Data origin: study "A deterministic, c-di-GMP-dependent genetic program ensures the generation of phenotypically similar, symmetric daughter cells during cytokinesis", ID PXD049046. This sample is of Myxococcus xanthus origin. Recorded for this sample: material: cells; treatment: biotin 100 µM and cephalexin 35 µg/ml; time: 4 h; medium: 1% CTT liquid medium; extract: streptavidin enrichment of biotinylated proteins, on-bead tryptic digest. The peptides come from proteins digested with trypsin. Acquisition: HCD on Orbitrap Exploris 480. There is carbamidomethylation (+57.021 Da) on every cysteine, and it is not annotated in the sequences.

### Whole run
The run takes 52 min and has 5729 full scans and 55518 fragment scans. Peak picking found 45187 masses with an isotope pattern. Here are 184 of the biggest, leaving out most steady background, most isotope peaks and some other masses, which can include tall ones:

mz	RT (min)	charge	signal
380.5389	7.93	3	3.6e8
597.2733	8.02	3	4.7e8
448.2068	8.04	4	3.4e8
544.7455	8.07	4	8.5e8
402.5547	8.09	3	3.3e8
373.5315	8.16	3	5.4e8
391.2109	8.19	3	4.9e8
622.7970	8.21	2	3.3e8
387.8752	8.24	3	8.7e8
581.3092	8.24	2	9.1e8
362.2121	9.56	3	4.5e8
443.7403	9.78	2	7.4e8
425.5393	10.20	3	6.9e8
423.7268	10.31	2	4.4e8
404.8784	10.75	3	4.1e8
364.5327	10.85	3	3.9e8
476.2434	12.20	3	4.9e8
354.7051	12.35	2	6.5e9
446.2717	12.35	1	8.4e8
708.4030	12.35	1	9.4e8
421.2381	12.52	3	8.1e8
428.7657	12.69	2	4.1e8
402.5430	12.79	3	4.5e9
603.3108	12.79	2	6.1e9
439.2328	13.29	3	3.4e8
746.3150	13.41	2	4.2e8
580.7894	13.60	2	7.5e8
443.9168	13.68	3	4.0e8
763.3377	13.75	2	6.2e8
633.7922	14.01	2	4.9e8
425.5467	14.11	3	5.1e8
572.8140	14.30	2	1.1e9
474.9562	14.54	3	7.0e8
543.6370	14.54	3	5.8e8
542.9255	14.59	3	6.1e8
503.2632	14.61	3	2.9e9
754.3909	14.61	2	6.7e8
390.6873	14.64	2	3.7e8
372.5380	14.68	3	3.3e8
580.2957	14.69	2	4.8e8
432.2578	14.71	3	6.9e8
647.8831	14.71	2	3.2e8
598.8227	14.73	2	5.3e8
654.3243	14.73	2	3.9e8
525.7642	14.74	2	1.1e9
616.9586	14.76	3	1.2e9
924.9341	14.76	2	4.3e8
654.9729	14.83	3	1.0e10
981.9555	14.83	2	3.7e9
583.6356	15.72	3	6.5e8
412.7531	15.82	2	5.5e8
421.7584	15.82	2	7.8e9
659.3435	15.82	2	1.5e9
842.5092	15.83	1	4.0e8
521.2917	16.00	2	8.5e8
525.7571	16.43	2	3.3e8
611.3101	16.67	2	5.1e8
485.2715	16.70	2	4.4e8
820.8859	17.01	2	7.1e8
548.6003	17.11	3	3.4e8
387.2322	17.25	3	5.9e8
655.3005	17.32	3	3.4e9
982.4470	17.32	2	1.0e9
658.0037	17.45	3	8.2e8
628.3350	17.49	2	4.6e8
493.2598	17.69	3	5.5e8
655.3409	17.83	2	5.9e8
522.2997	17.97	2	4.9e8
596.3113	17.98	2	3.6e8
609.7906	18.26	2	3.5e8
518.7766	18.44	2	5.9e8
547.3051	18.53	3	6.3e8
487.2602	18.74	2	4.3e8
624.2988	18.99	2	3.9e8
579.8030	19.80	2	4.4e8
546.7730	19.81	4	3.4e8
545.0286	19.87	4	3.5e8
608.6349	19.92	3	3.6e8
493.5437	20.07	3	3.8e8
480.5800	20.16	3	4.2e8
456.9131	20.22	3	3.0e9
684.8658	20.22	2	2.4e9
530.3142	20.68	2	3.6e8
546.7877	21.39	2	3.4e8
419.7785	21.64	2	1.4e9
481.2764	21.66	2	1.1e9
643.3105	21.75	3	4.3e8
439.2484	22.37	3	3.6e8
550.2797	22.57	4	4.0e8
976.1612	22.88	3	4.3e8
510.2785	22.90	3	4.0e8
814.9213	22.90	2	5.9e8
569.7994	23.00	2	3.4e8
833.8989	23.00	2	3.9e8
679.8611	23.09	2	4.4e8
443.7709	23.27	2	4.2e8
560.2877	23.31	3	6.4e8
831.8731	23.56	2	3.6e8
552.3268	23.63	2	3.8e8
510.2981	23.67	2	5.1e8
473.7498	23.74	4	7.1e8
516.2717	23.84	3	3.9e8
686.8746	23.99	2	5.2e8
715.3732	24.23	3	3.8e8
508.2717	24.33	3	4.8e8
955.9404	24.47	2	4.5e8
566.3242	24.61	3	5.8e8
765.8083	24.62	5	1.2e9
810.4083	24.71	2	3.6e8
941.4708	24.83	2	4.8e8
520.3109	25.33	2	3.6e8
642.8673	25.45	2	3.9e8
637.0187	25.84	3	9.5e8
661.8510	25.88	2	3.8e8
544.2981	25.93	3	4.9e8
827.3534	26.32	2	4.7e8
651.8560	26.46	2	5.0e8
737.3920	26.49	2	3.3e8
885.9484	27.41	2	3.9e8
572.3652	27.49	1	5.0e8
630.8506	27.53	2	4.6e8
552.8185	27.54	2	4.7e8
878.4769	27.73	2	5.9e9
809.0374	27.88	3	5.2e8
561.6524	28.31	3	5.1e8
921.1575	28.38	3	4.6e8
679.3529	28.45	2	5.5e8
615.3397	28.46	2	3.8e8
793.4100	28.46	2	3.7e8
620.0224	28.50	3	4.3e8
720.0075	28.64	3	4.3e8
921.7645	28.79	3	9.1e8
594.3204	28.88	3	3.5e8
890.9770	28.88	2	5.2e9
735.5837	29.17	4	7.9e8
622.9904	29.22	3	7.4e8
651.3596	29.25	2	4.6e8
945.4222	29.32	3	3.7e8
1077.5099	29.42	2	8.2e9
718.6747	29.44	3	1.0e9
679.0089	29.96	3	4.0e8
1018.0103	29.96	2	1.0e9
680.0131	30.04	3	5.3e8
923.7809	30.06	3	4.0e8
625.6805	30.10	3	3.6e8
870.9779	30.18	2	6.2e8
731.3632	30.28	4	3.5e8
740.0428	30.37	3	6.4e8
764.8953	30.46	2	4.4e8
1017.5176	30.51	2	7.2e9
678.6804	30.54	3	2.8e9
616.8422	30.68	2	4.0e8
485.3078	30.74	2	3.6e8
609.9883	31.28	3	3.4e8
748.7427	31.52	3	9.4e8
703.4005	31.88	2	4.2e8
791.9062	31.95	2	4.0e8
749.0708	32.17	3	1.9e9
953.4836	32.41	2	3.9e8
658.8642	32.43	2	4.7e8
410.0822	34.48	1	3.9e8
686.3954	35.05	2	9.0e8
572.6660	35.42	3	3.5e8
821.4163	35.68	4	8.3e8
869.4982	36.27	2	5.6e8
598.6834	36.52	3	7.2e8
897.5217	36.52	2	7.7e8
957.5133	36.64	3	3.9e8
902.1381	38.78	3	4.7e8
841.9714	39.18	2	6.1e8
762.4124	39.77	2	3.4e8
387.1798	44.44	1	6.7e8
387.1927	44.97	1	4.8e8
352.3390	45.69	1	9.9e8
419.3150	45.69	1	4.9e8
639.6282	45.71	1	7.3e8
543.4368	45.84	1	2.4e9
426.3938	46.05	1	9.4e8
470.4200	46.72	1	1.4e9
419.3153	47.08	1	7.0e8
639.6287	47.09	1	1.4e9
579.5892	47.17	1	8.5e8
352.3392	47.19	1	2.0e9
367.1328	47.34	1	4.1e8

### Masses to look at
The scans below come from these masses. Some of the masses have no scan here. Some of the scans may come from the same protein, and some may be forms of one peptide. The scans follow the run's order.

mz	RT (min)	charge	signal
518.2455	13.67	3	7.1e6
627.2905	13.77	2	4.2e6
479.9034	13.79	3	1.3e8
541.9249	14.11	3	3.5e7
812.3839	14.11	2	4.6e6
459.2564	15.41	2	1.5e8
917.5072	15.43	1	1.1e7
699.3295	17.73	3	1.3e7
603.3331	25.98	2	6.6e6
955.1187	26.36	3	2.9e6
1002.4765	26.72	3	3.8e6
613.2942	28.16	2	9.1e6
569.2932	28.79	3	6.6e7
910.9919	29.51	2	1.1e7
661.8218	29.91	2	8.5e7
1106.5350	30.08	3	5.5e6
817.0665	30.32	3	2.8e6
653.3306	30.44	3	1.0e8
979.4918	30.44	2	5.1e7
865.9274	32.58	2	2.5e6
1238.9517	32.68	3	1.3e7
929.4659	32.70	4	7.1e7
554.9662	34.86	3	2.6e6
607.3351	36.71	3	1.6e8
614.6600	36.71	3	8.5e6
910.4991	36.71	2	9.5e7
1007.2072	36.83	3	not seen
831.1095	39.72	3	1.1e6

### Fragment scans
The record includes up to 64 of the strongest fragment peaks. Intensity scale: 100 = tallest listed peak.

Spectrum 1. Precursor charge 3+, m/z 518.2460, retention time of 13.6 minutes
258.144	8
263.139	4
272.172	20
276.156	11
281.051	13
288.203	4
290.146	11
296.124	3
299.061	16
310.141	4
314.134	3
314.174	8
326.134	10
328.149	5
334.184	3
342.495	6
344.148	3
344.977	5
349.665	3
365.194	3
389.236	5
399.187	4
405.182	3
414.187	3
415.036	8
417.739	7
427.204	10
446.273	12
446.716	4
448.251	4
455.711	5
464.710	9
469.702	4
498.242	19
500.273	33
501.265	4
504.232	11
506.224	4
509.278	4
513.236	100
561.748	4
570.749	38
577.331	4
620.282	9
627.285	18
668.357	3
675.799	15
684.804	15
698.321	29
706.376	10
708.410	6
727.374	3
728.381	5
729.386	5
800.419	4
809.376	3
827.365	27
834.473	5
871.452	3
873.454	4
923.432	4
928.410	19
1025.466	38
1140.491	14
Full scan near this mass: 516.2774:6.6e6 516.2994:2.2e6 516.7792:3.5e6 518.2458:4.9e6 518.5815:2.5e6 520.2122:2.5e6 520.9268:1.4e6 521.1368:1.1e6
Likeliest peptide: AIEVDPTEAEAHRD
Chance of being right: 99%
Also possible: none close
Identified fragments: y(2) = 290.146 | y(3) = 427.204 | y(4) = 498.242 | y(5) = 627.285 | y(6) = 698.321 | y(6)²⁺ = 349.665 | y(7) = 827.365 | y(7)²⁺ = 414.187 | y(8) = 928.410 | y(8)²⁺ = 464.710 | y(9) = 1025.466 | y(9)²⁺ = 513.236 | y(10) = 1140.491 | y(10)²⁺ = 570.749 | y(11)²⁺ = 620.282 | y(12)²⁺ = 684.804 | b(3) = 314.174 | y(7)-H2O²⁺ = 405.182 | y(9)-H2O²⁺ = 504.232 | y(10)-H2O²⁺ = 561.748 | y(12)-H2O²⁺ = 675.799 | DPT-H2O internal = 296.124 | PTE-H2O internal = 310.141 | DPT internal = 314.134 | EVD-H2O internal = 326.134 | PTE internal = 328.149 | EVD internal = 344.148 | PTEA internal = 399.187

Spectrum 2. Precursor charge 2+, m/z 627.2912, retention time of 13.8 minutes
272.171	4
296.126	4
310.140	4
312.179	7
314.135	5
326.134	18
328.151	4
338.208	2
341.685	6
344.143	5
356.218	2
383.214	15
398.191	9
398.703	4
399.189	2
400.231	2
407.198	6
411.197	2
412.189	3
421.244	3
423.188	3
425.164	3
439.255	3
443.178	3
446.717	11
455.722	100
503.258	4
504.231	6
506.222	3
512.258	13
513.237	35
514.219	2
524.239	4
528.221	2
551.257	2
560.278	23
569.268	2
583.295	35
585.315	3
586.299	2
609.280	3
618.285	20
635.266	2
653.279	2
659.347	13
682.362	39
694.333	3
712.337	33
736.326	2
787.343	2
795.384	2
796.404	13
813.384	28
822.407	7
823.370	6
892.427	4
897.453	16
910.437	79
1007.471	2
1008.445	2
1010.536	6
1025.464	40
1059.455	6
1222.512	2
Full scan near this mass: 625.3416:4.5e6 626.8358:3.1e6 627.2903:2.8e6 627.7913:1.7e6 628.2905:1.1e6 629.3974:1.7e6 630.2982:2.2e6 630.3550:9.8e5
Likeliest peptide: EVDPTEAEAHR
Chance of being right: 99%
Also possible: none close
Identified fragments: y(2) = 312.179 | y(3) = 383.214 | y(4) = 512.258 | y(5) = 583.295 | y(6) = 712.337 | y(7) = 813.384 | y(7)²⁺ = 407.198 | y(8) = 910.437 | y(8)²⁺ = 455.722 | y(9) = 1025.464 | y(9)²⁺ = 513.237 | b(3) = 344.143 | y(6)-H2O = 694.333 | y(7)-H2O²⁺ = 398.191 | y(8)-H2O = 892.427 | y(8)-H2O²⁺ = 446.717 | y(9)-NH3 = 1008.445 | y(9)-H2O²⁺ = 504.231 | b(3)-H2O = 326.134 | b(4)-H2O = 423.188 | b(5)-H2O = 524.239 | b(6)-H2O = 653.279 | p-H2O²⁺ = 618.285 | DPT-H2O internal = 296.126 | PTE-H2O internal = 310.140 | DPT internal = 314.135 | PTE internal = 328.151 | PTEA internal = 399.189 | DPTE internal = 443.178

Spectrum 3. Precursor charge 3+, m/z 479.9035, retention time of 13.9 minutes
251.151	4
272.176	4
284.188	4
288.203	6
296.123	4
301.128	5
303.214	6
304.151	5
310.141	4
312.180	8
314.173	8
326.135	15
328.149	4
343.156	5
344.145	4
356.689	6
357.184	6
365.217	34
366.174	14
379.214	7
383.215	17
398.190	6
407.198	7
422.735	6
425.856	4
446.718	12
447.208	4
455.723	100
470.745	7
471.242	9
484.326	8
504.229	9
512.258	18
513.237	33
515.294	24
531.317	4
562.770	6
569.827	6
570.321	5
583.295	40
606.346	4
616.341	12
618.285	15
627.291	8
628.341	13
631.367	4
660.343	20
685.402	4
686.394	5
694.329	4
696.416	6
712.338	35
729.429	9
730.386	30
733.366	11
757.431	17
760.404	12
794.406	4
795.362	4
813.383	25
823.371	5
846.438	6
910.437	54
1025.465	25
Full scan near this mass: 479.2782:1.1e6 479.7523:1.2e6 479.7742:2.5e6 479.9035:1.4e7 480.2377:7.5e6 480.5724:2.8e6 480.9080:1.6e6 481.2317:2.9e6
Compared with scan 1, this peptide measures about 115.03 Da lighter. The peaks in common include scan 1's b(3). Moved by the same mass: scan 1's y(3) to 312.180 (y(2) here), y(4) to 383.215 (y(3) here), y(5) to 512.258 (y(4) here), y(6) to 583.295 (y(5) here), y(7) to 712.338 (y(6) here).
Likeliest peptide: AIEVDPTEAEAHR
Chance of being right: 99%
Also possible: none close
Identified fragments: y(2) = 312.180 | y(3) = 383.215 | y(4) = 512.258 | y(5) = 583.295 | y(6) = 712.338 | y(7) = 813.383 | y(7)²⁺ = 407.198 | y(8) = 910.437 | y(8)²⁺ = 455.723 | y(9) = 1025.465 | y(9)²⁺ = 513.237 | y(10)²⁺ = 562.770 | y(11)²⁺ = 627.291 | b(3) = 314.173 | y(6)-H2O = 694.329 | y(7)-H2O²⁺ = 398.190 | y(8)-H2O²⁺ = 446.718 | y(8)-NH3²⁺ = 447.208 | y(9)-H2O²⁺ = 504.229 | y(11)-H2O²⁺ = 618.285 | PTE-H2O internal = 310.141 | EVD-H2O internal = 326.135 | PTE internal = 328.149 | EVD internal = 344.145

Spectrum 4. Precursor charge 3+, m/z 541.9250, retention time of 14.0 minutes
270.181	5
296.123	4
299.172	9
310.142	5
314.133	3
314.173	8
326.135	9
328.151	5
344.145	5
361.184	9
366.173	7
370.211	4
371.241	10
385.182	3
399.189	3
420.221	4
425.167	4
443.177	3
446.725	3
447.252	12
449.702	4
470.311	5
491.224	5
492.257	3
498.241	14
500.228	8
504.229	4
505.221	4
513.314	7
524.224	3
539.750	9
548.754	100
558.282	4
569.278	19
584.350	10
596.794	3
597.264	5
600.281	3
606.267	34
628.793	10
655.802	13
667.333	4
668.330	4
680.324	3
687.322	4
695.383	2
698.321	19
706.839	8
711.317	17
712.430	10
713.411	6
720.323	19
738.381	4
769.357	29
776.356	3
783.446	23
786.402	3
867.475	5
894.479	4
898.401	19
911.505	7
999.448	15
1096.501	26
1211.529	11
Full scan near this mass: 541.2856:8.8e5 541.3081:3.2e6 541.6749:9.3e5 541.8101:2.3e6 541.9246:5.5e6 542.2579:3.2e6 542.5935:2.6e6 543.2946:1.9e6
Relative to scan 1, the neutral mass is about 71.04 Da heavier. Shared peaks include that scan's b(3). Moved by the same mass: scan 1's y(2) to 361.184 (y(3) here), y(3) to 498.241 (y(4) here), y(4) to 569.278 (y(5) here), y(5) to 698.321 (y(6) here), y(6) to 769.357 (y(7) here).
Likeliest peptide: AIEVDPTEAEAHRDA
Chance of being right: 99%
Also possible: none close
Identified fragments: y(3) = 361.184 | y(4) = 498.241 | y(5) = 569.278 | y(6) = 698.321 | y(7) = 769.357 | y(7)²⁺ = 385.182 | y(8) = 898.401 | y(8)²⁺ = 449.702 | y(9) = 999.448 | y(9)²⁺ = 500.228 | y(10) = 1096.501 | y(10)²⁺ = 548.754 | y(11) = 1211.529 | y(11)²⁺ = 606.267 | y(12)²⁺ = 655.802 | y(13)²⁺ = 720.323 | b(3) = 314.173 | y(9)-H2O²⁺ = 491.224 | y(10)-H2O²⁺ = 539.750 | y(11)-H2O²⁺ = 597.264 | y(13)-H2O²⁺ = 711.317 | DPT-H2O internal = 296.123 | PTE-H2O internal = 310.142 | DPT internal = 314.133 | EVD-H2O internal = 326.135 | PTE internal = 328.151 | EVD internal = 344.145 | PTEA internal = 399.189 | DPTE internal = 443.177

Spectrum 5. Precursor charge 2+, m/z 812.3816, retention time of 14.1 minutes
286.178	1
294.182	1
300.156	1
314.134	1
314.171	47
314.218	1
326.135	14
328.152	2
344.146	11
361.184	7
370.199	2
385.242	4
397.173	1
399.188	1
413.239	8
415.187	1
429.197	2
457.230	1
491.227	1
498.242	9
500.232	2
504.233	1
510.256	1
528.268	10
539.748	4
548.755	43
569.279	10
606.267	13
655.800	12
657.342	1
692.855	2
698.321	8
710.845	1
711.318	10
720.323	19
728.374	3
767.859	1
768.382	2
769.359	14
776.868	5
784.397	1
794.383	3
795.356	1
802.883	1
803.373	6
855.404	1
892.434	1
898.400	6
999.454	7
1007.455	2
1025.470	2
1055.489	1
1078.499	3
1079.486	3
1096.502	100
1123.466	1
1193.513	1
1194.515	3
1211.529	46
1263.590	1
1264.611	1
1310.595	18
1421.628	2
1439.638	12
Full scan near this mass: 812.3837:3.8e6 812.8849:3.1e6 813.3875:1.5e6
The same neutral mass as scan 4, in a different charge state and at about the same time. Recurring here: that scan's y(9), y(9)²⁺, y(10), y(10)²⁺, y(11), y(11)²⁺, y(12)²⁺ and y(13)²⁺.
Likeliest peptide: AIEVDPTEAEAHRDA
Chance of being right: 99%
Also possible: none close
Identified fragments: y(3) = 361.184 | y(4) = 498.242 | y(5) = 569.279 | y(6) = 698.321 | y(7) = 769.359 | y(8) = 898.400 | y(9) = 999.454 | y(9)²⁺ = 500.232 | y(10) = 1096.502 | y(10)²⁺ = 548.755 | y(11) = 1211.529 | y(11)²⁺ = 606.267 | y(12) = 1310.595 | y(12)²⁺ = 655.800 | y(13) = 1439.638 | y(13)²⁺ = 720.323 | y(14)²⁺ = 776.868 | b(3) = 314.171 | b(4) = 413.239 | b(5) = 528.268 | b(8) = 855.404 | b(10) = 1055.489 | b(12) = 1263.590 | b(14)²⁺ = 767.859 | y(9)-H2O²⁺ = 491.227 | y(10)-H2O = 1078.499 | y(10)-H2O²⁺ = 539.748 | y(11)-H2O = 1193.513 | y(13)-H2O = 1421.628 | y(13)-H2O²⁺ = 711.318 | b(5)-H2O = 510.256 | a(3) = 286.178 | a(4) = 385.242 | p-H2O²⁺ = 803.373 | DPT internal = 314.134 | EVD-H2O internal = 326.135 | PTE internal = 328.152 | EVD internal = 344.146 | PTEA internal = 399.188 | IEVD internal = 457.230

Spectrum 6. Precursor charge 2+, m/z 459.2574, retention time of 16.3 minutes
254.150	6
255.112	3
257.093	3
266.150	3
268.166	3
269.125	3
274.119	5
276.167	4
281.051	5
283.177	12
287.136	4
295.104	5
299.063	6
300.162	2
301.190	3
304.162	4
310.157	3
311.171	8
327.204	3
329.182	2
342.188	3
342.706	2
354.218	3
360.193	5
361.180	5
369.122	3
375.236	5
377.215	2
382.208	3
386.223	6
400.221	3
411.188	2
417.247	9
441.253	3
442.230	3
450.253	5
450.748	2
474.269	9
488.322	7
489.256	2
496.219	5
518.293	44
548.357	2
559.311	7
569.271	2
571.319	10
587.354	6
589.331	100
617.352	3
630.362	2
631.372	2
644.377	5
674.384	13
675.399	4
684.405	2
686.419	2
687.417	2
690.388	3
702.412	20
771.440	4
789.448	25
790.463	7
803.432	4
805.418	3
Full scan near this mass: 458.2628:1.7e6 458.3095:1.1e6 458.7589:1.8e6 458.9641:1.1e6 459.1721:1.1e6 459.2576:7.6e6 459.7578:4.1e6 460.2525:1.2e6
Likeliest peptide: GASLATLER
Chance of being right: 99%
Also possible: none close
Identified fragments: y(2) = 304.162 | y(3) = 417.247 | y(4) = 518.293 | y(5) = 589.331 | y(6) = 702.412 | y(7) = 789.448 | b(4) = 329.182 | b(5) = 400.221 | y(2)-NH3 = 287.136 | y(5)-H2O = 571.319 | y(6)-H2O = 684.405 | y(6)-H2O²⁺ = 342.706 | y(7)-H2O = 771.440 | y(7)-H2O²⁺ = 386.223 | b(4)-H2O = 311.171 | b(5)-H2O = 382.208 | a(4) = 301.190 | p-H2O²⁺ = 450.253

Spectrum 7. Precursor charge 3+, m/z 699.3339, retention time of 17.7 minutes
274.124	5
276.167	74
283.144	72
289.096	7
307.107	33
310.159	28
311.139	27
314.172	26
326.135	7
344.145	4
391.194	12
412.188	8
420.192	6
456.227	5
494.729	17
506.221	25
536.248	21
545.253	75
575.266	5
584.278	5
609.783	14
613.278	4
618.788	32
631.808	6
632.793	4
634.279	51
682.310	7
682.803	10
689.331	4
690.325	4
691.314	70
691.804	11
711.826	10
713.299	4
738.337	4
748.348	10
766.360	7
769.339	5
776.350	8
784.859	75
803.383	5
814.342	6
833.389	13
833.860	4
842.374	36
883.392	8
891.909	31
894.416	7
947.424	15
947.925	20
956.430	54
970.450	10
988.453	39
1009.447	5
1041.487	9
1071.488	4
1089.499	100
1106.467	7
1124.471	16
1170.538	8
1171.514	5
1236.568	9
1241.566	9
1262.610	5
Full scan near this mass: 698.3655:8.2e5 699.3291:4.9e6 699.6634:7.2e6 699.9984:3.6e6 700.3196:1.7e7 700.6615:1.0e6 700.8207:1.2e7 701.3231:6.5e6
Compared with scan 4, the neutral mass is about 472.23 Da heavier. The peaks in common include scan 4's b(3). Moved by the same mass, divided by the ion's charge: that scan's y(4) to 970.450 (y(8) here), y(5) to 1041.487 (y(9) here), y(6) to 1170.538 (y(10) here), y(7) to 1241.566 (y(11) here), y(10)²⁺ to 784.859 (y(14)²⁺ here).
Likeliest peptide: AIEVDPTEAEAHRDAALCQ
Chance of being right: 90%
Also possible: none close
Identified fragments: y(2) = 307.107 | y(3) = 420.192 | y(7) = 833.389 | y(8) = 970.450 | y(9) = 1041.487 | y(10) = 1170.538 | y(11) = 1241.566 | y(14)²⁺ = 784.859 | y(15)²⁺ = 842.374 | y(16)²⁺ = 891.909 | y(17)²⁺ = 956.430 | b(3) = 314.172 | b(15)²⁺ = 803.383 | y(2)-H2O = 289.096 | y(14)-NH3²⁺ = 776.350 | y(15)-NH3²⁺ = 833.860 | y(16)-NH3²⁺ = 883.392 | y(17)-H2O²⁺ = 947.424 | EVD-H2O internal = 326.135 | EVD internal = 344.145 | y(17)-H2O²⁺ M+1 = 947.925

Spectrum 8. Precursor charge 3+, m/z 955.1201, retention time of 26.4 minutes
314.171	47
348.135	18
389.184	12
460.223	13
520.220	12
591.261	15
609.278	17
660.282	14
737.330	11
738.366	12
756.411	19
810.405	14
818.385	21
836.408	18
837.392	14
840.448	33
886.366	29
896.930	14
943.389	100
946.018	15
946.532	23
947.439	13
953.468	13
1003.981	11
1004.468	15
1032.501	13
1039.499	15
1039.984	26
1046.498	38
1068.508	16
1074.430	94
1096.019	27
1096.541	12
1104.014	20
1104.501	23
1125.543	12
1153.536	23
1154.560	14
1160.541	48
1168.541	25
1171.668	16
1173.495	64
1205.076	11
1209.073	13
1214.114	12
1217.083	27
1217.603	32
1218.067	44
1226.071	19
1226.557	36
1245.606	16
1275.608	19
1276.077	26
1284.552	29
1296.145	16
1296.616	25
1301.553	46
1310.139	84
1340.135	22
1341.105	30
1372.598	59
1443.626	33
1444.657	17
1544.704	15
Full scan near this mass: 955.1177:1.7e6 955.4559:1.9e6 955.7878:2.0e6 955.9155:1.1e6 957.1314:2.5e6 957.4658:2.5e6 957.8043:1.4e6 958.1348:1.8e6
Compared with scan 7, this peptide measures about 767.36 Da heavier. Shared peaks include scan 7's b(3). Shifted by that mass, divided by the ion's charge: scan 7's y(14)²⁺ to 1168.541 (y(21)²⁺ here), y(15)²⁺ to 1226.071 (y(22)²⁺ here), y(16)²⁺ to 1275.608 (y(23)²⁺ here), y(17)²⁺ to 1340.135 (y(24)²⁺ here).
Likeliest peptide: AIEVDPTEAEAHRDAALCQLELGEPE
Chance of being right: 90%
Also possible: none close
Identified fragments: y(13) = 1444.657 | y(21)²⁺ = 1168.541 | y(22)²⁺ = 1226.071 | y(23)²⁺ = 1275.608 | y(24)²⁺ = 1340.135 | b(3) = 314.171 | b(19)²⁺ = 1039.499 | b(20)²⁺ = 1096.019 | b(21)²⁺ = 1160.541 | b(22)²⁺ = 1217.083 | b(23)²⁺ = 1245.606 | b(24)²⁺ = 1310.139 | b(8)-H2O = 837.392

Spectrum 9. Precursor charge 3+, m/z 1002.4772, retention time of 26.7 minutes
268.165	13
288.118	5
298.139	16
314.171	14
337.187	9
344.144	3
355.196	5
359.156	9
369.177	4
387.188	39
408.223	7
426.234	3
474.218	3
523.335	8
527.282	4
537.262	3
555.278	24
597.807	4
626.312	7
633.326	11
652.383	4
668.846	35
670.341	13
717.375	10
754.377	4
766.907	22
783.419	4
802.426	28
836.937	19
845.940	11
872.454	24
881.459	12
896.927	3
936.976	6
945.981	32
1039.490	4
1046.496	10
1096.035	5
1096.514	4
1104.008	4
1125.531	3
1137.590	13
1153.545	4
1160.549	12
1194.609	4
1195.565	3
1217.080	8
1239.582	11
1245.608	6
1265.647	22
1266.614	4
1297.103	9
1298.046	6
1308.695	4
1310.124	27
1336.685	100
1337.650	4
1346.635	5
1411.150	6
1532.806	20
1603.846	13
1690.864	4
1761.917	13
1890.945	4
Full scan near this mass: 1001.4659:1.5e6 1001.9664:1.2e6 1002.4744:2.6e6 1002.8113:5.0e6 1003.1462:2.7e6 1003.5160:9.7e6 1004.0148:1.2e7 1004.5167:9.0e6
Against scan 8, this peptide measures about 142.07 Da heavier. The peaks in common include that scan's b(3), b(19)²⁺, b(20)²⁺, b(21)²⁺, b(22)²⁺, b(23)²⁺ and b(24)²⁺. Shifted by that mass, divided by the ion's charge: that scan's y(21)²⁺ to 1239.582 (y(23)²⁺ here), y(22)²⁺ to 1297.103 (y(24)²⁺ here), y(23)²⁺ to 1346.635 (y(25)²⁺ here), y(24)²⁺ to 1411.150 (y(26)²⁺ here).
Likeliest peptide: AIEVDPTEAEAHRDAALCQLELGEPEAA
Chance of being right: 90%
Also possible: none close
Identified fragments: y(4) = 387.188 | y(23)²⁺ = 1239.582 | y(24)²⁺ = 1297.103 | y(25)²⁺ = 1346.635 | y(26)²⁺ = 1411.150 | b(3) = 314.171 | b(19)²⁺ = 1039.490 | b(20)²⁺ = 1096.035 | b(21)²⁺ = 1160.549 | b(22)²⁺ = 1217.080 | b(23)²⁺ = 1245.608 | b(24)²⁺ = 1310.124 | y(4)-H2O = 369.177 | PEA internal = 298.139 | EVD internal = 344.144

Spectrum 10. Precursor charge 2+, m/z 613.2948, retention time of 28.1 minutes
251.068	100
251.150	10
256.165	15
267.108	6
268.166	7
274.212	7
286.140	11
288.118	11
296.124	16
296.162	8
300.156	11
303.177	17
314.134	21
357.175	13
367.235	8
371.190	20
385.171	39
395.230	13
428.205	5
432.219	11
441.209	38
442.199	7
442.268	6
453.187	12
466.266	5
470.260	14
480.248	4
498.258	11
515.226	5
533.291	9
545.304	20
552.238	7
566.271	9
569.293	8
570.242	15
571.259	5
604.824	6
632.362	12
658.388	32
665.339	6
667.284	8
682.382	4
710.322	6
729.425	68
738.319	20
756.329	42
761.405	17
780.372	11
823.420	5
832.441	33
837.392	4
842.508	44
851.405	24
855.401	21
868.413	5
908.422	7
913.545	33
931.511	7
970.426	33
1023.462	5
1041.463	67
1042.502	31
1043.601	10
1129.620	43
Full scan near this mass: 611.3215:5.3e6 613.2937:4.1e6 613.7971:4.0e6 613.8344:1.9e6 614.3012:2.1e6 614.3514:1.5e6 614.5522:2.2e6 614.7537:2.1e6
Likeliest peptide: ALADVWEHLGD
Chance of being right: 99%
Also possible: none close
Identified fragments: y(4) = 441.209 | y(6) = 756.329 | y(7) = 855.401 | y(7)²⁺ = 428.205 | y(8) = 970.426 | y(9) = 1041.463 | b(3) = 256.165 | b(4) = 371.190 | b(5) = 470.260 | y(3)-H2O = 286.140 | y(5)-H2O = 552.238 | y(6)-H2O = 738.319 | y(7)-H2O = 837.392 | y(9)-H2O = 1023.462 | a(5) = 442.268 | LAD internal = 300.156 | WEH internal = 453.187 | WEHL internal = 566.271

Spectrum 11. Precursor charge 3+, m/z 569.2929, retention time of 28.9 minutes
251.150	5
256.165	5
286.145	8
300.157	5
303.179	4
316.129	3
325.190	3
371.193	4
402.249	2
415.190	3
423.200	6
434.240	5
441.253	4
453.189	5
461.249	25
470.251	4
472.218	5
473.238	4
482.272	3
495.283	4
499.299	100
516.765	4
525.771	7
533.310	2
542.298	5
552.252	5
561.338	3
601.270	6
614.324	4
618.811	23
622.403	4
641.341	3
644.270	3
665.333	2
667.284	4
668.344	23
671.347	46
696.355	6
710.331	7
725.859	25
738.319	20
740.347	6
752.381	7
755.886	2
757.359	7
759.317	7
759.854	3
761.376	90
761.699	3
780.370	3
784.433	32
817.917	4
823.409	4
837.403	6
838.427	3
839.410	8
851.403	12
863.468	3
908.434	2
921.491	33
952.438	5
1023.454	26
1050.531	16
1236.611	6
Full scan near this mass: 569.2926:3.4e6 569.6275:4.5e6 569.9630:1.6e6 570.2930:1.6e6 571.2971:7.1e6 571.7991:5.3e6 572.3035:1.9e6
Against scan 10, the neutral mass is about 480.28 Da heavier. Shared peaks include that scan's b(3) and b(4). Shifted by that mass, divided by the ion's charge: that scan's y(4) to 921.491 (y(8) here), y(6) to 1236.611 (y(10) here), y(7)²⁺ to 668.344 (y(11)²⁺ here).
Likeliest peptide: ALADVWEHLGDPVQR
Chance of being right: 99%
Also possible: none close
Identified fragments: y(2) = 303.179 | y(3) = 402.249 | y(4) = 499.299 | y(5) = 614.324 | y(6) = 671.347 | y(7) = 784.433 | y(8) = 921.491 | y(8)²⁺ = 461.249 | y(9) = 1050.531 | y(9)²⁺ = 525.771 | y(10) = 1236.611 | y(10)²⁺ = 618.811 | y(11)²⁺ = 668.344 | y(12)²⁺ = 725.859 | y(13)²⁺ = 761.376 | y(14)²⁺ = 817.917 | b(3) = 256.165 | b(4) = 371.193 | y(4)-NH3 = 482.272 | y(9)-H2O²⁺ = 516.765 | HL internal = 251.150 | LAD internal = 300.157 | WE internal = 316.129 | HLGD internal = 423.200 | WEH internal = 453.189 | ADVW internal = 472.218

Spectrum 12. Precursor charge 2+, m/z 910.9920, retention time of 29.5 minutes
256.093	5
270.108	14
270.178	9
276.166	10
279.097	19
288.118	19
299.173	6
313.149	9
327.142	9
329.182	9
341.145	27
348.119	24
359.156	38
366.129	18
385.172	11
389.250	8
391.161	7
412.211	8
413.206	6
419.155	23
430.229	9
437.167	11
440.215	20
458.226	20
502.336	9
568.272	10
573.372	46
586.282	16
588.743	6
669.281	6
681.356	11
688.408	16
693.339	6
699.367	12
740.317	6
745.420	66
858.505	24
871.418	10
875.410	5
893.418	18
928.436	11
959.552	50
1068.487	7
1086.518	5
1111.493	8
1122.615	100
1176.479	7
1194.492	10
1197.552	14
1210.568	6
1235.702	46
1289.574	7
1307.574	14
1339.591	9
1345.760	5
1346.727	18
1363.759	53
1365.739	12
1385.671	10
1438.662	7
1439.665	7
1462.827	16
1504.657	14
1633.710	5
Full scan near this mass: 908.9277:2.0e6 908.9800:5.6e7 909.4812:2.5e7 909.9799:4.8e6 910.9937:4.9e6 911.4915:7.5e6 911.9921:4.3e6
Likeliest peptide: ESAAVQIYTLGN(+0.98)ALLTR
Chance of being right: 99%
Also possible: none close
Identified fragments: y(2) = 276.166 | y(3) = 389.250 | y(4) = 502.336 | y(5) = 573.372 | y(7) = 745.420 | y(8) = 858.505 | y(9) = 959.552 | y(10) = 1122.615 | y(11) = 1235.702 | y(12) = 1363.759 | y(13) = 1462.827 | b(3) = 288.118 | b(4) = 359.156 | b(5) = 458.226 | b(6) = 586.282 | b(7) = 699.367 | y(12)-NH3 = 1346.727 | b(3)-H2O = 270.108 | b(4)-H2O = 341.145 | b(5)-H2O = 440.215 | b(6)-H2O = 568.272 | b(7)-H2O = 681.356 | a(5) = 430.229 | AVQ internal = 299.173 | SAAV internal = 329.182

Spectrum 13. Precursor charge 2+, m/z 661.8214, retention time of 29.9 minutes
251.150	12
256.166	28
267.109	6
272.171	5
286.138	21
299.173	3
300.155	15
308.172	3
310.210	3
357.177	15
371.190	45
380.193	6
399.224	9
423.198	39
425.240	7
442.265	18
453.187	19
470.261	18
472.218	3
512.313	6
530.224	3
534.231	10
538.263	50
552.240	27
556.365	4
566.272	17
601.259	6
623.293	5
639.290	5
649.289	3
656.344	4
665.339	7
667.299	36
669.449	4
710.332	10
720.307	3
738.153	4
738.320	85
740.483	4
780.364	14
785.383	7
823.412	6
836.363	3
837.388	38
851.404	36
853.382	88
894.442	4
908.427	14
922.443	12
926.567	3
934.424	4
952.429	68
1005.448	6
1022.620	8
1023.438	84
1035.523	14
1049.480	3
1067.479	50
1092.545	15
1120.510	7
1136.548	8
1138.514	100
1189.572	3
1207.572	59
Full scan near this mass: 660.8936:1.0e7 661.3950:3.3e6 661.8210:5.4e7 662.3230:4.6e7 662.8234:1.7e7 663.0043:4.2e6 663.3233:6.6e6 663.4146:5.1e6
Against scan 10, this peptide measures about 97.05 Da heavier. Shared peaks include scan 10's b(3), b(4) and b(5). Shifted by that mass: scan 10's y(4) to 538.263 (y(5) here), y(6) to 853.382 (y(7) here), y(8) to 1067.479 (y(9) here), y(9) to 1138.514 (y(10) here).
Likeliest peptide: ALADVWEHLGDP
Chance of being right: 99%
Also possible: none close
Identified fragments: y(5) = 538.263 | y(6) = 667.299 | y(7) = 853.382 | y(9) = 1067.479 | y(10) = 1138.514 | b(3) = 256.166 | b(4) = 371.190 | b(5) = 470.261 | b(6) = 656.344 | b(7) = 785.383 | b(8) = 922.443 | b(9) = 1035.523 | b(10) = 1092.545 | b(11) = 1207.572 | y(6)-H2O = 649.289 | y(10)-H2O = 1120.510 | b(11)-H2O = 1189.572 | a(5) = 442.265 | a(8) = 894.442 | HL internal = 251.150 | EH internal = 267.109 | ADV internal = 286.138 | LAD internal = 300.155 | HLG internal = 308.172 | EHL internal = 380.193 | LADV internal = 399.224 | HLGD internal = 423.198 | WEH internal = 453.187 | ADVW internal = 472.218 | DVWE internal = 530.224 | WEHL internal = 566.272

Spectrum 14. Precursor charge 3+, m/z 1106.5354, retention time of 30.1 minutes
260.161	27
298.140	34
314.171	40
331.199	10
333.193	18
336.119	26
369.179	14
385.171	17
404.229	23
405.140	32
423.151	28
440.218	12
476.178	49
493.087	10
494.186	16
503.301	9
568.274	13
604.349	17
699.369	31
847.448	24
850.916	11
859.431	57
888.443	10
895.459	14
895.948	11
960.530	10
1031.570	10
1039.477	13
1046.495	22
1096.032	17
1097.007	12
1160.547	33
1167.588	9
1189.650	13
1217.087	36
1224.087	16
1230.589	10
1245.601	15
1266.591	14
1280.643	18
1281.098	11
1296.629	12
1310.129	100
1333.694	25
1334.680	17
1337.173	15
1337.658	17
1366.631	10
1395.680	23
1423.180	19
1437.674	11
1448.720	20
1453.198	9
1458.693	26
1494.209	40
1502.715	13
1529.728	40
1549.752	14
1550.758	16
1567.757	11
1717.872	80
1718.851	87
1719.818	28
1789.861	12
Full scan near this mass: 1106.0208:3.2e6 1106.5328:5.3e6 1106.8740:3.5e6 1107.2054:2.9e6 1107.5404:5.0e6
Compared with scan 9, the neutral mass is about 312.17 Da heavier. The peaks in common include scan 9's b(3), b(19)²⁺, b(20)²⁺, b(21)²⁺, b(22)²⁺, b(23)²⁺ and b(24)²⁺. Shifted by that mass, divided by the ion's charge: that scan's y(4) to 699.369 (y(7) here), y(23)²⁺ to 1395.680 (y(26)²⁺ here), y(24)²⁺ to 1453.198 (y(27)²⁺ here), y(25)²⁺ to 1502.715 (y(28)²⁺ here).
Likeliest peptide: AIEVDPTEAEAHRDAALCQLELGEPEAAAQL
Chance of being right: 99%
Also possible: none close
Identified fragments: y(2) = 260.161 | y(3) = 331.199 | y(7) = 699.369 | y(24)²⁺ = 1296.629 | y(26)²⁺ = 1395.680 | y(27)²⁺ = 1453.198 | y(28)²⁺ = 1502.715 | b(3) = 314.171 | b(17) = 1789.861 | b(19)²⁺ = 1039.477 | b(20)²⁺ = 1096.032 | b(21)²⁺ = 1160.547 | b(22)²⁺ = 1217.087 | b(23)²⁺ = 1245.601 | b(24)²⁺ = 1310.129 | b(26)²⁺ = 1423.180 | b(27)²⁺ = 1458.693 | b(28)²⁺ = 1494.209 | b(29)²⁺ = 1529.728 | PEA internal = 298.140 | PEAA internal = 369.179 | PEAAA internal = 440.218 | PEAAAQ internal = 568.274

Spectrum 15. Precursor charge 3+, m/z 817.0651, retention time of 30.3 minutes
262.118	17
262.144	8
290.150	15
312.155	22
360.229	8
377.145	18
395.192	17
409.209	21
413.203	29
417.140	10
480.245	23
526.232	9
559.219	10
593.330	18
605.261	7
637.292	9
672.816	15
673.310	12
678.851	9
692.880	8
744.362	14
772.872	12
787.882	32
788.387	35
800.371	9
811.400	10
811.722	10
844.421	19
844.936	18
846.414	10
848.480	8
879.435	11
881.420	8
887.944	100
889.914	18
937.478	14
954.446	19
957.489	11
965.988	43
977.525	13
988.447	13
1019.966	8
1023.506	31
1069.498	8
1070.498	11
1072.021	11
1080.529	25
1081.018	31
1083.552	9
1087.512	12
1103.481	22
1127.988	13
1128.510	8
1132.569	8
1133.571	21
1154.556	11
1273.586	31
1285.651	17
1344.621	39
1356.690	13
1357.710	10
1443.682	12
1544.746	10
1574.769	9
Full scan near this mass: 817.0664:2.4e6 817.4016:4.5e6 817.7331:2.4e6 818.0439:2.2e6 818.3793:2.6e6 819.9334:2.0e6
Likeliest peptide: AAFNDGVSLSMAGNHEAAILAFDK
Chance of being right: 99%
Also possible: none close
Identified fragments: y(2) = 262.144 | y(3) = 409.209 | y(4) = 480.245 | y(5) = 593.330 | y(8) = 848.480 | y(9) = 977.525 | y(12) = 1285.651 | y(13) = 1356.690 | y(13)²⁺ = 678.851 | y(14)²⁺ = 744.362 | y(15) = 1574.769 | y(15)²⁺ = 787.882 | y(16)²⁺ = 844.421 | y(17)²⁺ = 887.944 | y(18)²⁺ = 937.478 | y(19)²⁺ = 965.988 | y(20)²⁺ = 1023.506 | y(21)²⁺ = 1080.529 | b(3) = 290.150 | y(17)-NH3²⁺ = 879.435 | y(19)-NH3²⁺ = 957.489 | y(21)-NH3²⁺ = 1072.021 | b(6)-NH3 = 559.219 | p-NH3³⁺ = 811.400 | FN internal = 262.118 | FND internal = 377.145 | y(15)²⁺ M+1 = 788.387

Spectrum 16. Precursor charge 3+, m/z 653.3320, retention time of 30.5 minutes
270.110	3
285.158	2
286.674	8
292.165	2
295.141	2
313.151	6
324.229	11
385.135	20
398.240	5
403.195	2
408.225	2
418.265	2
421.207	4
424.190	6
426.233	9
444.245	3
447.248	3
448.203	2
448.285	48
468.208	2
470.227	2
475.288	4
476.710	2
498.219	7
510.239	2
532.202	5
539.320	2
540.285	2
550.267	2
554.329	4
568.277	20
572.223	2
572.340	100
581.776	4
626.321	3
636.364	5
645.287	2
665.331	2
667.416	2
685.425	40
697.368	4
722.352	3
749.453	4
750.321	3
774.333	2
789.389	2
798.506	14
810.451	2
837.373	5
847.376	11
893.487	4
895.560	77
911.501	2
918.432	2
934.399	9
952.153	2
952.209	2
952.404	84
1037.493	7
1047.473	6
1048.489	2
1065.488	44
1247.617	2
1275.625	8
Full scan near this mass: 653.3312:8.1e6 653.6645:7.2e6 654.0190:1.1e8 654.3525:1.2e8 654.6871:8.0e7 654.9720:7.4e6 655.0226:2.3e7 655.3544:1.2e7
Likeliest peptide: HVFELALTLSPGSAECAR
Chance of being right: 90%
Also possible: none close
Identified fragments: y(7) = 750.321 | y(8) = 847.376 | y(8)²⁺ = 424.190 | y(9) = 934.399 | y(10) = 1047.473 | b(5) = 626.321 | b(6) = 697.368 | b(7) = 810.451 | b(8) = 911.501 | b(8)-H2O = 893.487 | b(8)-H2O²⁺ = 447.248

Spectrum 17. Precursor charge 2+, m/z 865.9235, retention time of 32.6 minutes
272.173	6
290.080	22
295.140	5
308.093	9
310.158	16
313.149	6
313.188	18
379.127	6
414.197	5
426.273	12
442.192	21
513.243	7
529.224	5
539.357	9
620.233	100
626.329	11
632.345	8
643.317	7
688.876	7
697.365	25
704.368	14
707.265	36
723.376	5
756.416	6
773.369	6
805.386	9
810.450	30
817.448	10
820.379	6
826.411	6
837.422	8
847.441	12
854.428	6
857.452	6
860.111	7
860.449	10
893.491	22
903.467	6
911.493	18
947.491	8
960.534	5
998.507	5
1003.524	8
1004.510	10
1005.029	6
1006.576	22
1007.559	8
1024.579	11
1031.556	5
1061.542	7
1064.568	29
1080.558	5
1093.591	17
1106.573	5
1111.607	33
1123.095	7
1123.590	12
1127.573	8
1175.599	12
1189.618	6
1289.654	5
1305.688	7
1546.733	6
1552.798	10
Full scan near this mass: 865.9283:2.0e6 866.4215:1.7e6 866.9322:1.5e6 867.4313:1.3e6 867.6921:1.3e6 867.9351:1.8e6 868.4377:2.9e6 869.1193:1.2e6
Relative to scan 16, the neutral mass is about 227.14 Da lighter. The peaks in common include that scan's b(5), b(6), b(7) and b(8). Shifted by that mass: that scan's y(8) to 620.233 (y(6) here), y(9) to 707.265 (y(7) here).
Likeliest peptide: HVFELALTLSPGSAEC
Chance of being right: 99%
Also possible: none close
Identified fragments: y(2) = 308.093 | y(3) = 379.127 | y(6) = 620.233 | y(7) = 707.265 | b(4) = 513.243 | b(5) = 626.329 | b(6) = 697.365 | b(7) = 810.450 | b(8) = 911.493 | b(9) = 1024.579 | b(10) = 1111.607 | b(15) = 1552.798 | y(2)-H2O = 290.080 | b(8)-H2O = 893.491 | b(9)-H2O = 1006.576 | b(10)-H2O = 1093.591 | PGSA internal = 313.149 | PGSAE internal = 442.192

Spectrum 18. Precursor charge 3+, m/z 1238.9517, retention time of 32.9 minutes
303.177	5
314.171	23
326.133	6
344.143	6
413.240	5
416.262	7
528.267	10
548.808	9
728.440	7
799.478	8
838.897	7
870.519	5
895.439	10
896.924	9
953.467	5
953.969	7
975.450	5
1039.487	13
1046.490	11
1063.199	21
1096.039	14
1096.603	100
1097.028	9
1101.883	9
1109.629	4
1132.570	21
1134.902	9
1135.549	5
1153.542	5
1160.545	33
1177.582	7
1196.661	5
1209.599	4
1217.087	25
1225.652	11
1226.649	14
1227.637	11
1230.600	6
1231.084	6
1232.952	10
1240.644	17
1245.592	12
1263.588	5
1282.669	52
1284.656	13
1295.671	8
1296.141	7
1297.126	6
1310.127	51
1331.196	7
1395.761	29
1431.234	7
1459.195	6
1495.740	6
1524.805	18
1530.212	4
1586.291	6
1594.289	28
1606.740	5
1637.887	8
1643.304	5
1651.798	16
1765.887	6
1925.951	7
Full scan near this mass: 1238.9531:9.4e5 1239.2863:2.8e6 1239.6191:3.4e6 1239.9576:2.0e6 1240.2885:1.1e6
Against scan 14, the neutral mass is about 397.25 Da heavier. Shared peaks include scan 14's b(3), b(19)²⁺, b(20)²⁺, b(21)²⁺, b(22)²⁺, b(23)²⁺ and b(24)²⁺. Moved by the same mass, divided by the ion's charge: that scan's y(3) to 728.440 (y(6) here), y(7) to 1096.603 (y(10) here), y(26)²⁺ to 1594.289 (y(29)²⁺ here), y(27)²⁺ to 1651.798 (y(30)²⁺ here).
Likeliest peptide: AIEVDPTEAEAHRDAALCQLELGEPEAAAQLLQR
Chance of being right: 99%
Also possible: none close
Identified fragments: y(2) = 303.177 | y(3) = 416.262 | y(6) = 728.440 | y(7) = 799.478 | y(8) = 870.519 | y(10) = 1096.603 | y(10)²⁺ = 548.808 | y(11) = 1225.652 | y(12) = 1282.669 | y(13) = 1395.761 | y(14) = 1524.805 | y(15) = 1637.887 | y(17) = 1925.951 | y(22)²⁺ = 1226.649 | y(29)²⁺ = 1594.289 | y(30)²⁺ = 1651.798 | y(32)²⁺ = 1765.887 | y(32)³⁺ = 1177.582 | b(3) = 314.171 | b(4) = 413.240 | b(5) = 528.267 | b(12) = 1263.588 | b(16)²⁺ = 838.897 | b(17)²⁺ = 895.439 | b(18)²⁺ = 975.450 | b(19)²⁺ = 1039.487 | b(20)²⁺ = 1096.039 | b(21)²⁺ = 1160.545 | b(22)²⁺ = 1217.087 | b(23)²⁺ = 1245.592 | b(24)²⁺ = 1310.127 | y(30)-NH3²⁺ = 1643.304 | p-H2O³⁺ = 1232.952 | EVD-H2O internal = 326.133 | EVD internal = 344.143

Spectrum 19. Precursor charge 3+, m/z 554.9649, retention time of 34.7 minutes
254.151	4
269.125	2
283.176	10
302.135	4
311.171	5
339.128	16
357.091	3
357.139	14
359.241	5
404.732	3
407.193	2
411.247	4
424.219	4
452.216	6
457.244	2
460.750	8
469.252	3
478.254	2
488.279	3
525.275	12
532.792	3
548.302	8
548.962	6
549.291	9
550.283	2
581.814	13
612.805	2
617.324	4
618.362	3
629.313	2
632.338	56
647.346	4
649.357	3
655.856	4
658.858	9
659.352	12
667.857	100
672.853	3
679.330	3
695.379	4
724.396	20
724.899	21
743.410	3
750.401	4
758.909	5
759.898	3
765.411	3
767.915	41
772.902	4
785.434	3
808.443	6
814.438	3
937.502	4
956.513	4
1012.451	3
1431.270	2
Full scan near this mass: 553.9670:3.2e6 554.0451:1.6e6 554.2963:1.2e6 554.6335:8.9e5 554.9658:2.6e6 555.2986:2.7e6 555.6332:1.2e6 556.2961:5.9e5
Likeliest peptide: GASLATLERFEEALR
Chance of being right: 99%
Also possible: none close
Identified fragments: y(3) = 359.241 | y(4) = 488.279 | y(5) = 617.324 | y(7)²⁺ = 460.750 | y(8)²⁺ = 525.275 | y(9)²⁺ = 581.814 | y(10)²⁺ = 632.338 | y(11)²⁺ = 667.857 | y(12)²⁺ = 724.396 | y(13)²⁺ = 767.915 | y(11)-H2O²⁺ = 658.858 | y(13)-H2O²⁺ = 758.909 | b(4)-H2O = 311.171 | p-H2O³⁺ = 548.962 | p-NH3³⁺ = 549.291 | y(12)²⁺ M+1 = 724.899

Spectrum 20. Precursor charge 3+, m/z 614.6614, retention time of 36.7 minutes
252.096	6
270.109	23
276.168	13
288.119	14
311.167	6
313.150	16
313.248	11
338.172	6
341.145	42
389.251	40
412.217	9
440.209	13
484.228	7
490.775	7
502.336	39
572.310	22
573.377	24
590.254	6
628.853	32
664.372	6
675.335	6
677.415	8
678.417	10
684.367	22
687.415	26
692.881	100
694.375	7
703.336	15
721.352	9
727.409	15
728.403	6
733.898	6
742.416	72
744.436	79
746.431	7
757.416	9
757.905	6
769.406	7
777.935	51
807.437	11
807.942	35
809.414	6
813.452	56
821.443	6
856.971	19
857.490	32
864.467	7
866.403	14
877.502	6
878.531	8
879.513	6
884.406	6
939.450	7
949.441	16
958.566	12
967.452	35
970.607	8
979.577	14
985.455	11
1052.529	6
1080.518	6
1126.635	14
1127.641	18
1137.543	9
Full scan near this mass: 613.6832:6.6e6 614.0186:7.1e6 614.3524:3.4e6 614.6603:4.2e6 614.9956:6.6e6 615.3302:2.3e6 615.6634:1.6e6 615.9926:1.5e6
Likeliest peptide: none found

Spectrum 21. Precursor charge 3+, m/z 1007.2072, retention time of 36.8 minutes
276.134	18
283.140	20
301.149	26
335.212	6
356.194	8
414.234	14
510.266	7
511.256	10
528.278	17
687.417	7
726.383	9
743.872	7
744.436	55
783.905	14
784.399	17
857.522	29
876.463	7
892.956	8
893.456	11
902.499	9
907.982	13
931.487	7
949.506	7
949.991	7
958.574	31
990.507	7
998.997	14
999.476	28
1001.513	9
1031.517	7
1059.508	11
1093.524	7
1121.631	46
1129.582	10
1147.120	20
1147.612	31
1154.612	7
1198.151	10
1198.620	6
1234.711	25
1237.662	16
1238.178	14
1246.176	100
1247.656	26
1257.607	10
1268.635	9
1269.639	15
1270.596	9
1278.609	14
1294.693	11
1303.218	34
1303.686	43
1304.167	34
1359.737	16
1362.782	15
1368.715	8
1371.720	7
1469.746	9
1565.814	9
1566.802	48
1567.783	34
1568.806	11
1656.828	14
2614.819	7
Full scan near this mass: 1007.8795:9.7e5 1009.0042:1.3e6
Likeliest peptide: ATQLNPTPGYRESAAVQIYTLGNALLTR as its M+1 isotope
Chance of being right: 90%
Also possible: none close
Identified fragments: y(6) = 687.417 | y(7) = 744.436 | y(8) = 857.522 | y(9) = 958.574 | y(10) = 1121.631 | y(11) = 1234.711 | y(12) = 1362.782 | y(21)²⁺ = 1147.120 | y(23)²⁺ = 1246.176 | y(25)²⁺ = 1359.737 | b(3) = 301.149 | b(4) = 414.234 | b(5) = 528.278 | b(7) = 726.383 | b(14)²⁺ = 743.872 | b(16) = 1656.828 | b(17)²⁺ = 892.956 | b(18)²⁺ = 949.506 | y(6)-H2O²⁺ = 335.212 | y(23)-NH3²⁺ = 1237.662 | y(24)-NH3²⁺ = 1294.693 | b(3)-H2O = 283.140 | b(5)-H2O = 510.266 | b(5)-NH3 = 511.256 | b(21)-NH3²⁺ = 1129.582 | QLN internal = 356.194 | b(17)²⁺ M+1 = 893.456

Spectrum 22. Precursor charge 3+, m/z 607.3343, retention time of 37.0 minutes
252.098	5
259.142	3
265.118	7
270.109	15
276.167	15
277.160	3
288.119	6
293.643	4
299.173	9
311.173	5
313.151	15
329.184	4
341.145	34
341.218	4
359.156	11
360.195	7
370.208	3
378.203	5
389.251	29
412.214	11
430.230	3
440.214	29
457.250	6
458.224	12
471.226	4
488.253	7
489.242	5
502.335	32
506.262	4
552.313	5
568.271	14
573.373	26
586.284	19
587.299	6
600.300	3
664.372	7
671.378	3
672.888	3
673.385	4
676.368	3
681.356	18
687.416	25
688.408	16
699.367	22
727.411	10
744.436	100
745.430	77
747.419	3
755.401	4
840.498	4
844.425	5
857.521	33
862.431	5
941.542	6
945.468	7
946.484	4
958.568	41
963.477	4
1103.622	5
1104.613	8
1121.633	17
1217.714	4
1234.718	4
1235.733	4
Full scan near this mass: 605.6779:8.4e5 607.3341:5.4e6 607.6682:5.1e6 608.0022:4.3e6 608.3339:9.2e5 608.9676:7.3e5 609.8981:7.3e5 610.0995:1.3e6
Against scan 12, the neutral mass is about 0.99 Da lighter. The peaks in common include scan 12's b(4), b(5), b(6), b(7), y(2), y(3), y(4) and y(5). Shifted by that mass: that scan's y(7) to 744.436, y(8) to 857.521, y(9) to 958.568, y(10) to 1121.633, y(11) to 1234.718.
Likeliest peptide: ESAAVQIYTLGNALLTR
Chance of being right: 99%
Also possible: none close
Identified fragments: y(2) = 276.167 | y(3) = 389.251 | y(4) = 502.335 | y(5) = 573.373 | y(6) = 687.416 | y(7) = 744.436 | y(8) = 857.521 | y(9) = 958.568 | y(10) = 1121.633 | y(11) = 1234.718 | b(3) = 288.119 | b(4) = 359.156 | b(5) = 458.224 | b(6) = 586.284 | b(7) = 699.367 | b(8) = 862.431 | b(9) = 963.477 | y(2)-NH3 = 259.142 | y(7)-NH3 = 727.411 | y(8)-NH3 = 840.498 | y(9)-NH3 = 941.542 | y(10)-H2O = 1103.622 | y(10)-NH3 = 1104.613 | y(10)-H2O²⁺ = 552.313 | y(12)-H2O²⁺ = 672.888 | b(3)-H2O = 270.109 | b(4)-H2O = 341.145 | b(5)-H2O = 440.214 | b(6)-H2O = 568.271 | b(7)-H2O = 681.356 | b(8)-H2O = 844.425 | b(9)-H2O = 945.468 | a(5) = 430.230 | YT internal = 265.118 | AVQ internal = 299.173 | SAAV internal = 329.184 | VQI internal = 341.218 | AAVQ internal = 370.208 | IYT internal = 378.203 | QIYT internal = 506.262 | y(12)-H2O²⁺ M+1 = 673.385

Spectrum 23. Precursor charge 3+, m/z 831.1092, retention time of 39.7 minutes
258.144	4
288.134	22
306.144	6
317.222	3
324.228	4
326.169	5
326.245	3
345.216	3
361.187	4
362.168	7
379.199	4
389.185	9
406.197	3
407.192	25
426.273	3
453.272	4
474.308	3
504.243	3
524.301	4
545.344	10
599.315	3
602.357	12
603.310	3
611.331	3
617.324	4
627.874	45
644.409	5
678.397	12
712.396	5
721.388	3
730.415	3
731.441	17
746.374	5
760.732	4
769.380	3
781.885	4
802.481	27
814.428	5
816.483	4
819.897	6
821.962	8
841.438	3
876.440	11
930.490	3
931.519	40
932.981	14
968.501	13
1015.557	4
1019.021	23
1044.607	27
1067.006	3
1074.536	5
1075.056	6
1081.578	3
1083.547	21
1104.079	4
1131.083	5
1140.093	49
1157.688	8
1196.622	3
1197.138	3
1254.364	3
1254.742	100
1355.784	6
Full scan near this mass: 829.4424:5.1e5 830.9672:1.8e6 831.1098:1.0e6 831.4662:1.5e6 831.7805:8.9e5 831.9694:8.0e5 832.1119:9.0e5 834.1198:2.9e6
Likeliest peptide: no confident match
Seems to contain ions of: ASFTPLLEASVASVLR (2+), giving b(3) = 306.144 | b(4) = 407.192 | b(5) = 504.243 | y(5) = 545.344 | y(6) = 644.409 | b(7) = 730.415 | y(7) = 731.441 | y(8) = 802.481 | b(9) = 930.490 | y(9) = 931.519 | y(10) = 1044.607 | y(11) = 1157.688 | y(12) = 1254.742 | y(13) = 1355.784

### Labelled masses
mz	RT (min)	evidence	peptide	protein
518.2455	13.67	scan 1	AIEVDPTEAEAHRD	Tetratricopeptide repeat protein (Q1D7F6)
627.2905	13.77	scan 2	EVDPTEAEAHR	Tetratricopeptide repeat protein (Q1D7F6)
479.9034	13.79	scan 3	AIEVDPTEAEAHR	Tetratricopeptide repeat protein (Q1D7F6)
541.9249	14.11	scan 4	AIEVDPTEAEAHRDA	Tetratricopeptide repeat protein (Q1D7F6)
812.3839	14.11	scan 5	AIEVDPTEAEAHRDA	Tetratricopeptide repeat protein (Q1D7F6)
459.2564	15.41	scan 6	GASLATLER	Tetratricopeptide repeat protein (Q1D7F6)
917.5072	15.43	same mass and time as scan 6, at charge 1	GASLATLER	Tetratricopeptide repeat protein (Q1D7F6)
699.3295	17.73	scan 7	AIEVDPTEAEAHRDAALCQ	Tetratricopeptide repeat protein (Q1D7F6)
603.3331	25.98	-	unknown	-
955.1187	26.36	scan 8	AIEVDPTEAEAHRDAALCQLELGEPE	Tetratricopeptide repeat protein (Q1D7F6)
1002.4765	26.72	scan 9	AIEVDPTEAEAHRDAALCQLELGEPEAA	Tetratricopeptide repeat protein (Q1D7F6)
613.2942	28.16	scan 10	ALADVWEHLGD	Tetratricopeptide repeat protein (Q1D7F6)
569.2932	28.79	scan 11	ALADVWEHLGDPVQR	Tetratricopeptide repeat protein (Q1D7F6)
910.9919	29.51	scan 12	ESAAVQIYTLGN(+0.98)ALLTR	Tetratricopeptide repeat protein (Q1D7F6)
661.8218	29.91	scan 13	ALADVWEHLGDP	Tetratricopeptide repeat protein (Q1D7F6)
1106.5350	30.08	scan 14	AIEVDPTEAEAHRDAALCQLELGEPEAAAQL	Tetratricopeptide repeat protein (Q1D7F6)
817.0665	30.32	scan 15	AAFNDGVSLSMAGNHEAAILAFDK	Tetratricopeptide repeat protein (Q1D7F6)
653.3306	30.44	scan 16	HVFELALTLSPGSAECAR	Tetratricopeptide repeat protein (Q1D7F6)
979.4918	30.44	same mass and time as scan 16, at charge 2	HVFELALTLSPGSAECAR	Tetratricopeptide repeat protein (Q1D7F6)
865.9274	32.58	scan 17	HVFELALTLSPGSAEC	Tetratricopeptide repeat protein (Q1D7F6)
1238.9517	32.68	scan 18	AIEVDPTEAEAHRDAALCQLELGEPEAAAQLLQR	Tetratricopeptide repeat protein (Q1D7F6)
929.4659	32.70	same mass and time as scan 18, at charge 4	AIEVDPTEAEAHRDAALCQLELGEPEAAAQLLQR	Tetratricopeptide repeat protein (Q1D7F6)
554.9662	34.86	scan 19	GASLATLERFEEALR	Tetratricopeptide repeat protein (Q1D7F6)
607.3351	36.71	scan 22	ESAAVQIYTLGNALLTR	Tetratricopeptide repeat protein (Q1D7F6)
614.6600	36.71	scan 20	unknown	-
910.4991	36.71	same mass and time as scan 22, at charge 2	ESAAVQIYTLGNALLTR	Tetratricopeptide repeat protein (Q1D7F6)
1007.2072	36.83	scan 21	ATQLNPTPGYRESAAVQIYTLGNALLTR as its M+1 isotope	Tetratricopeptide repeat protein (Q1D7F6)
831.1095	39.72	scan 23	unknown	-

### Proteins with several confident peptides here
- Scans 1, 2, 3, 4, 5, 6, 7, 8, 9, 10, 11, 12, 13, 14, 15, 16, 17, 18, 19, 21 and 22: 19 peptides of Tetratricopeptide repeat protein (MXAN_3218, Q1D7F6). These scans cover residues 7-30, 46-60, 65-126 and 141-173 of its 188 residues.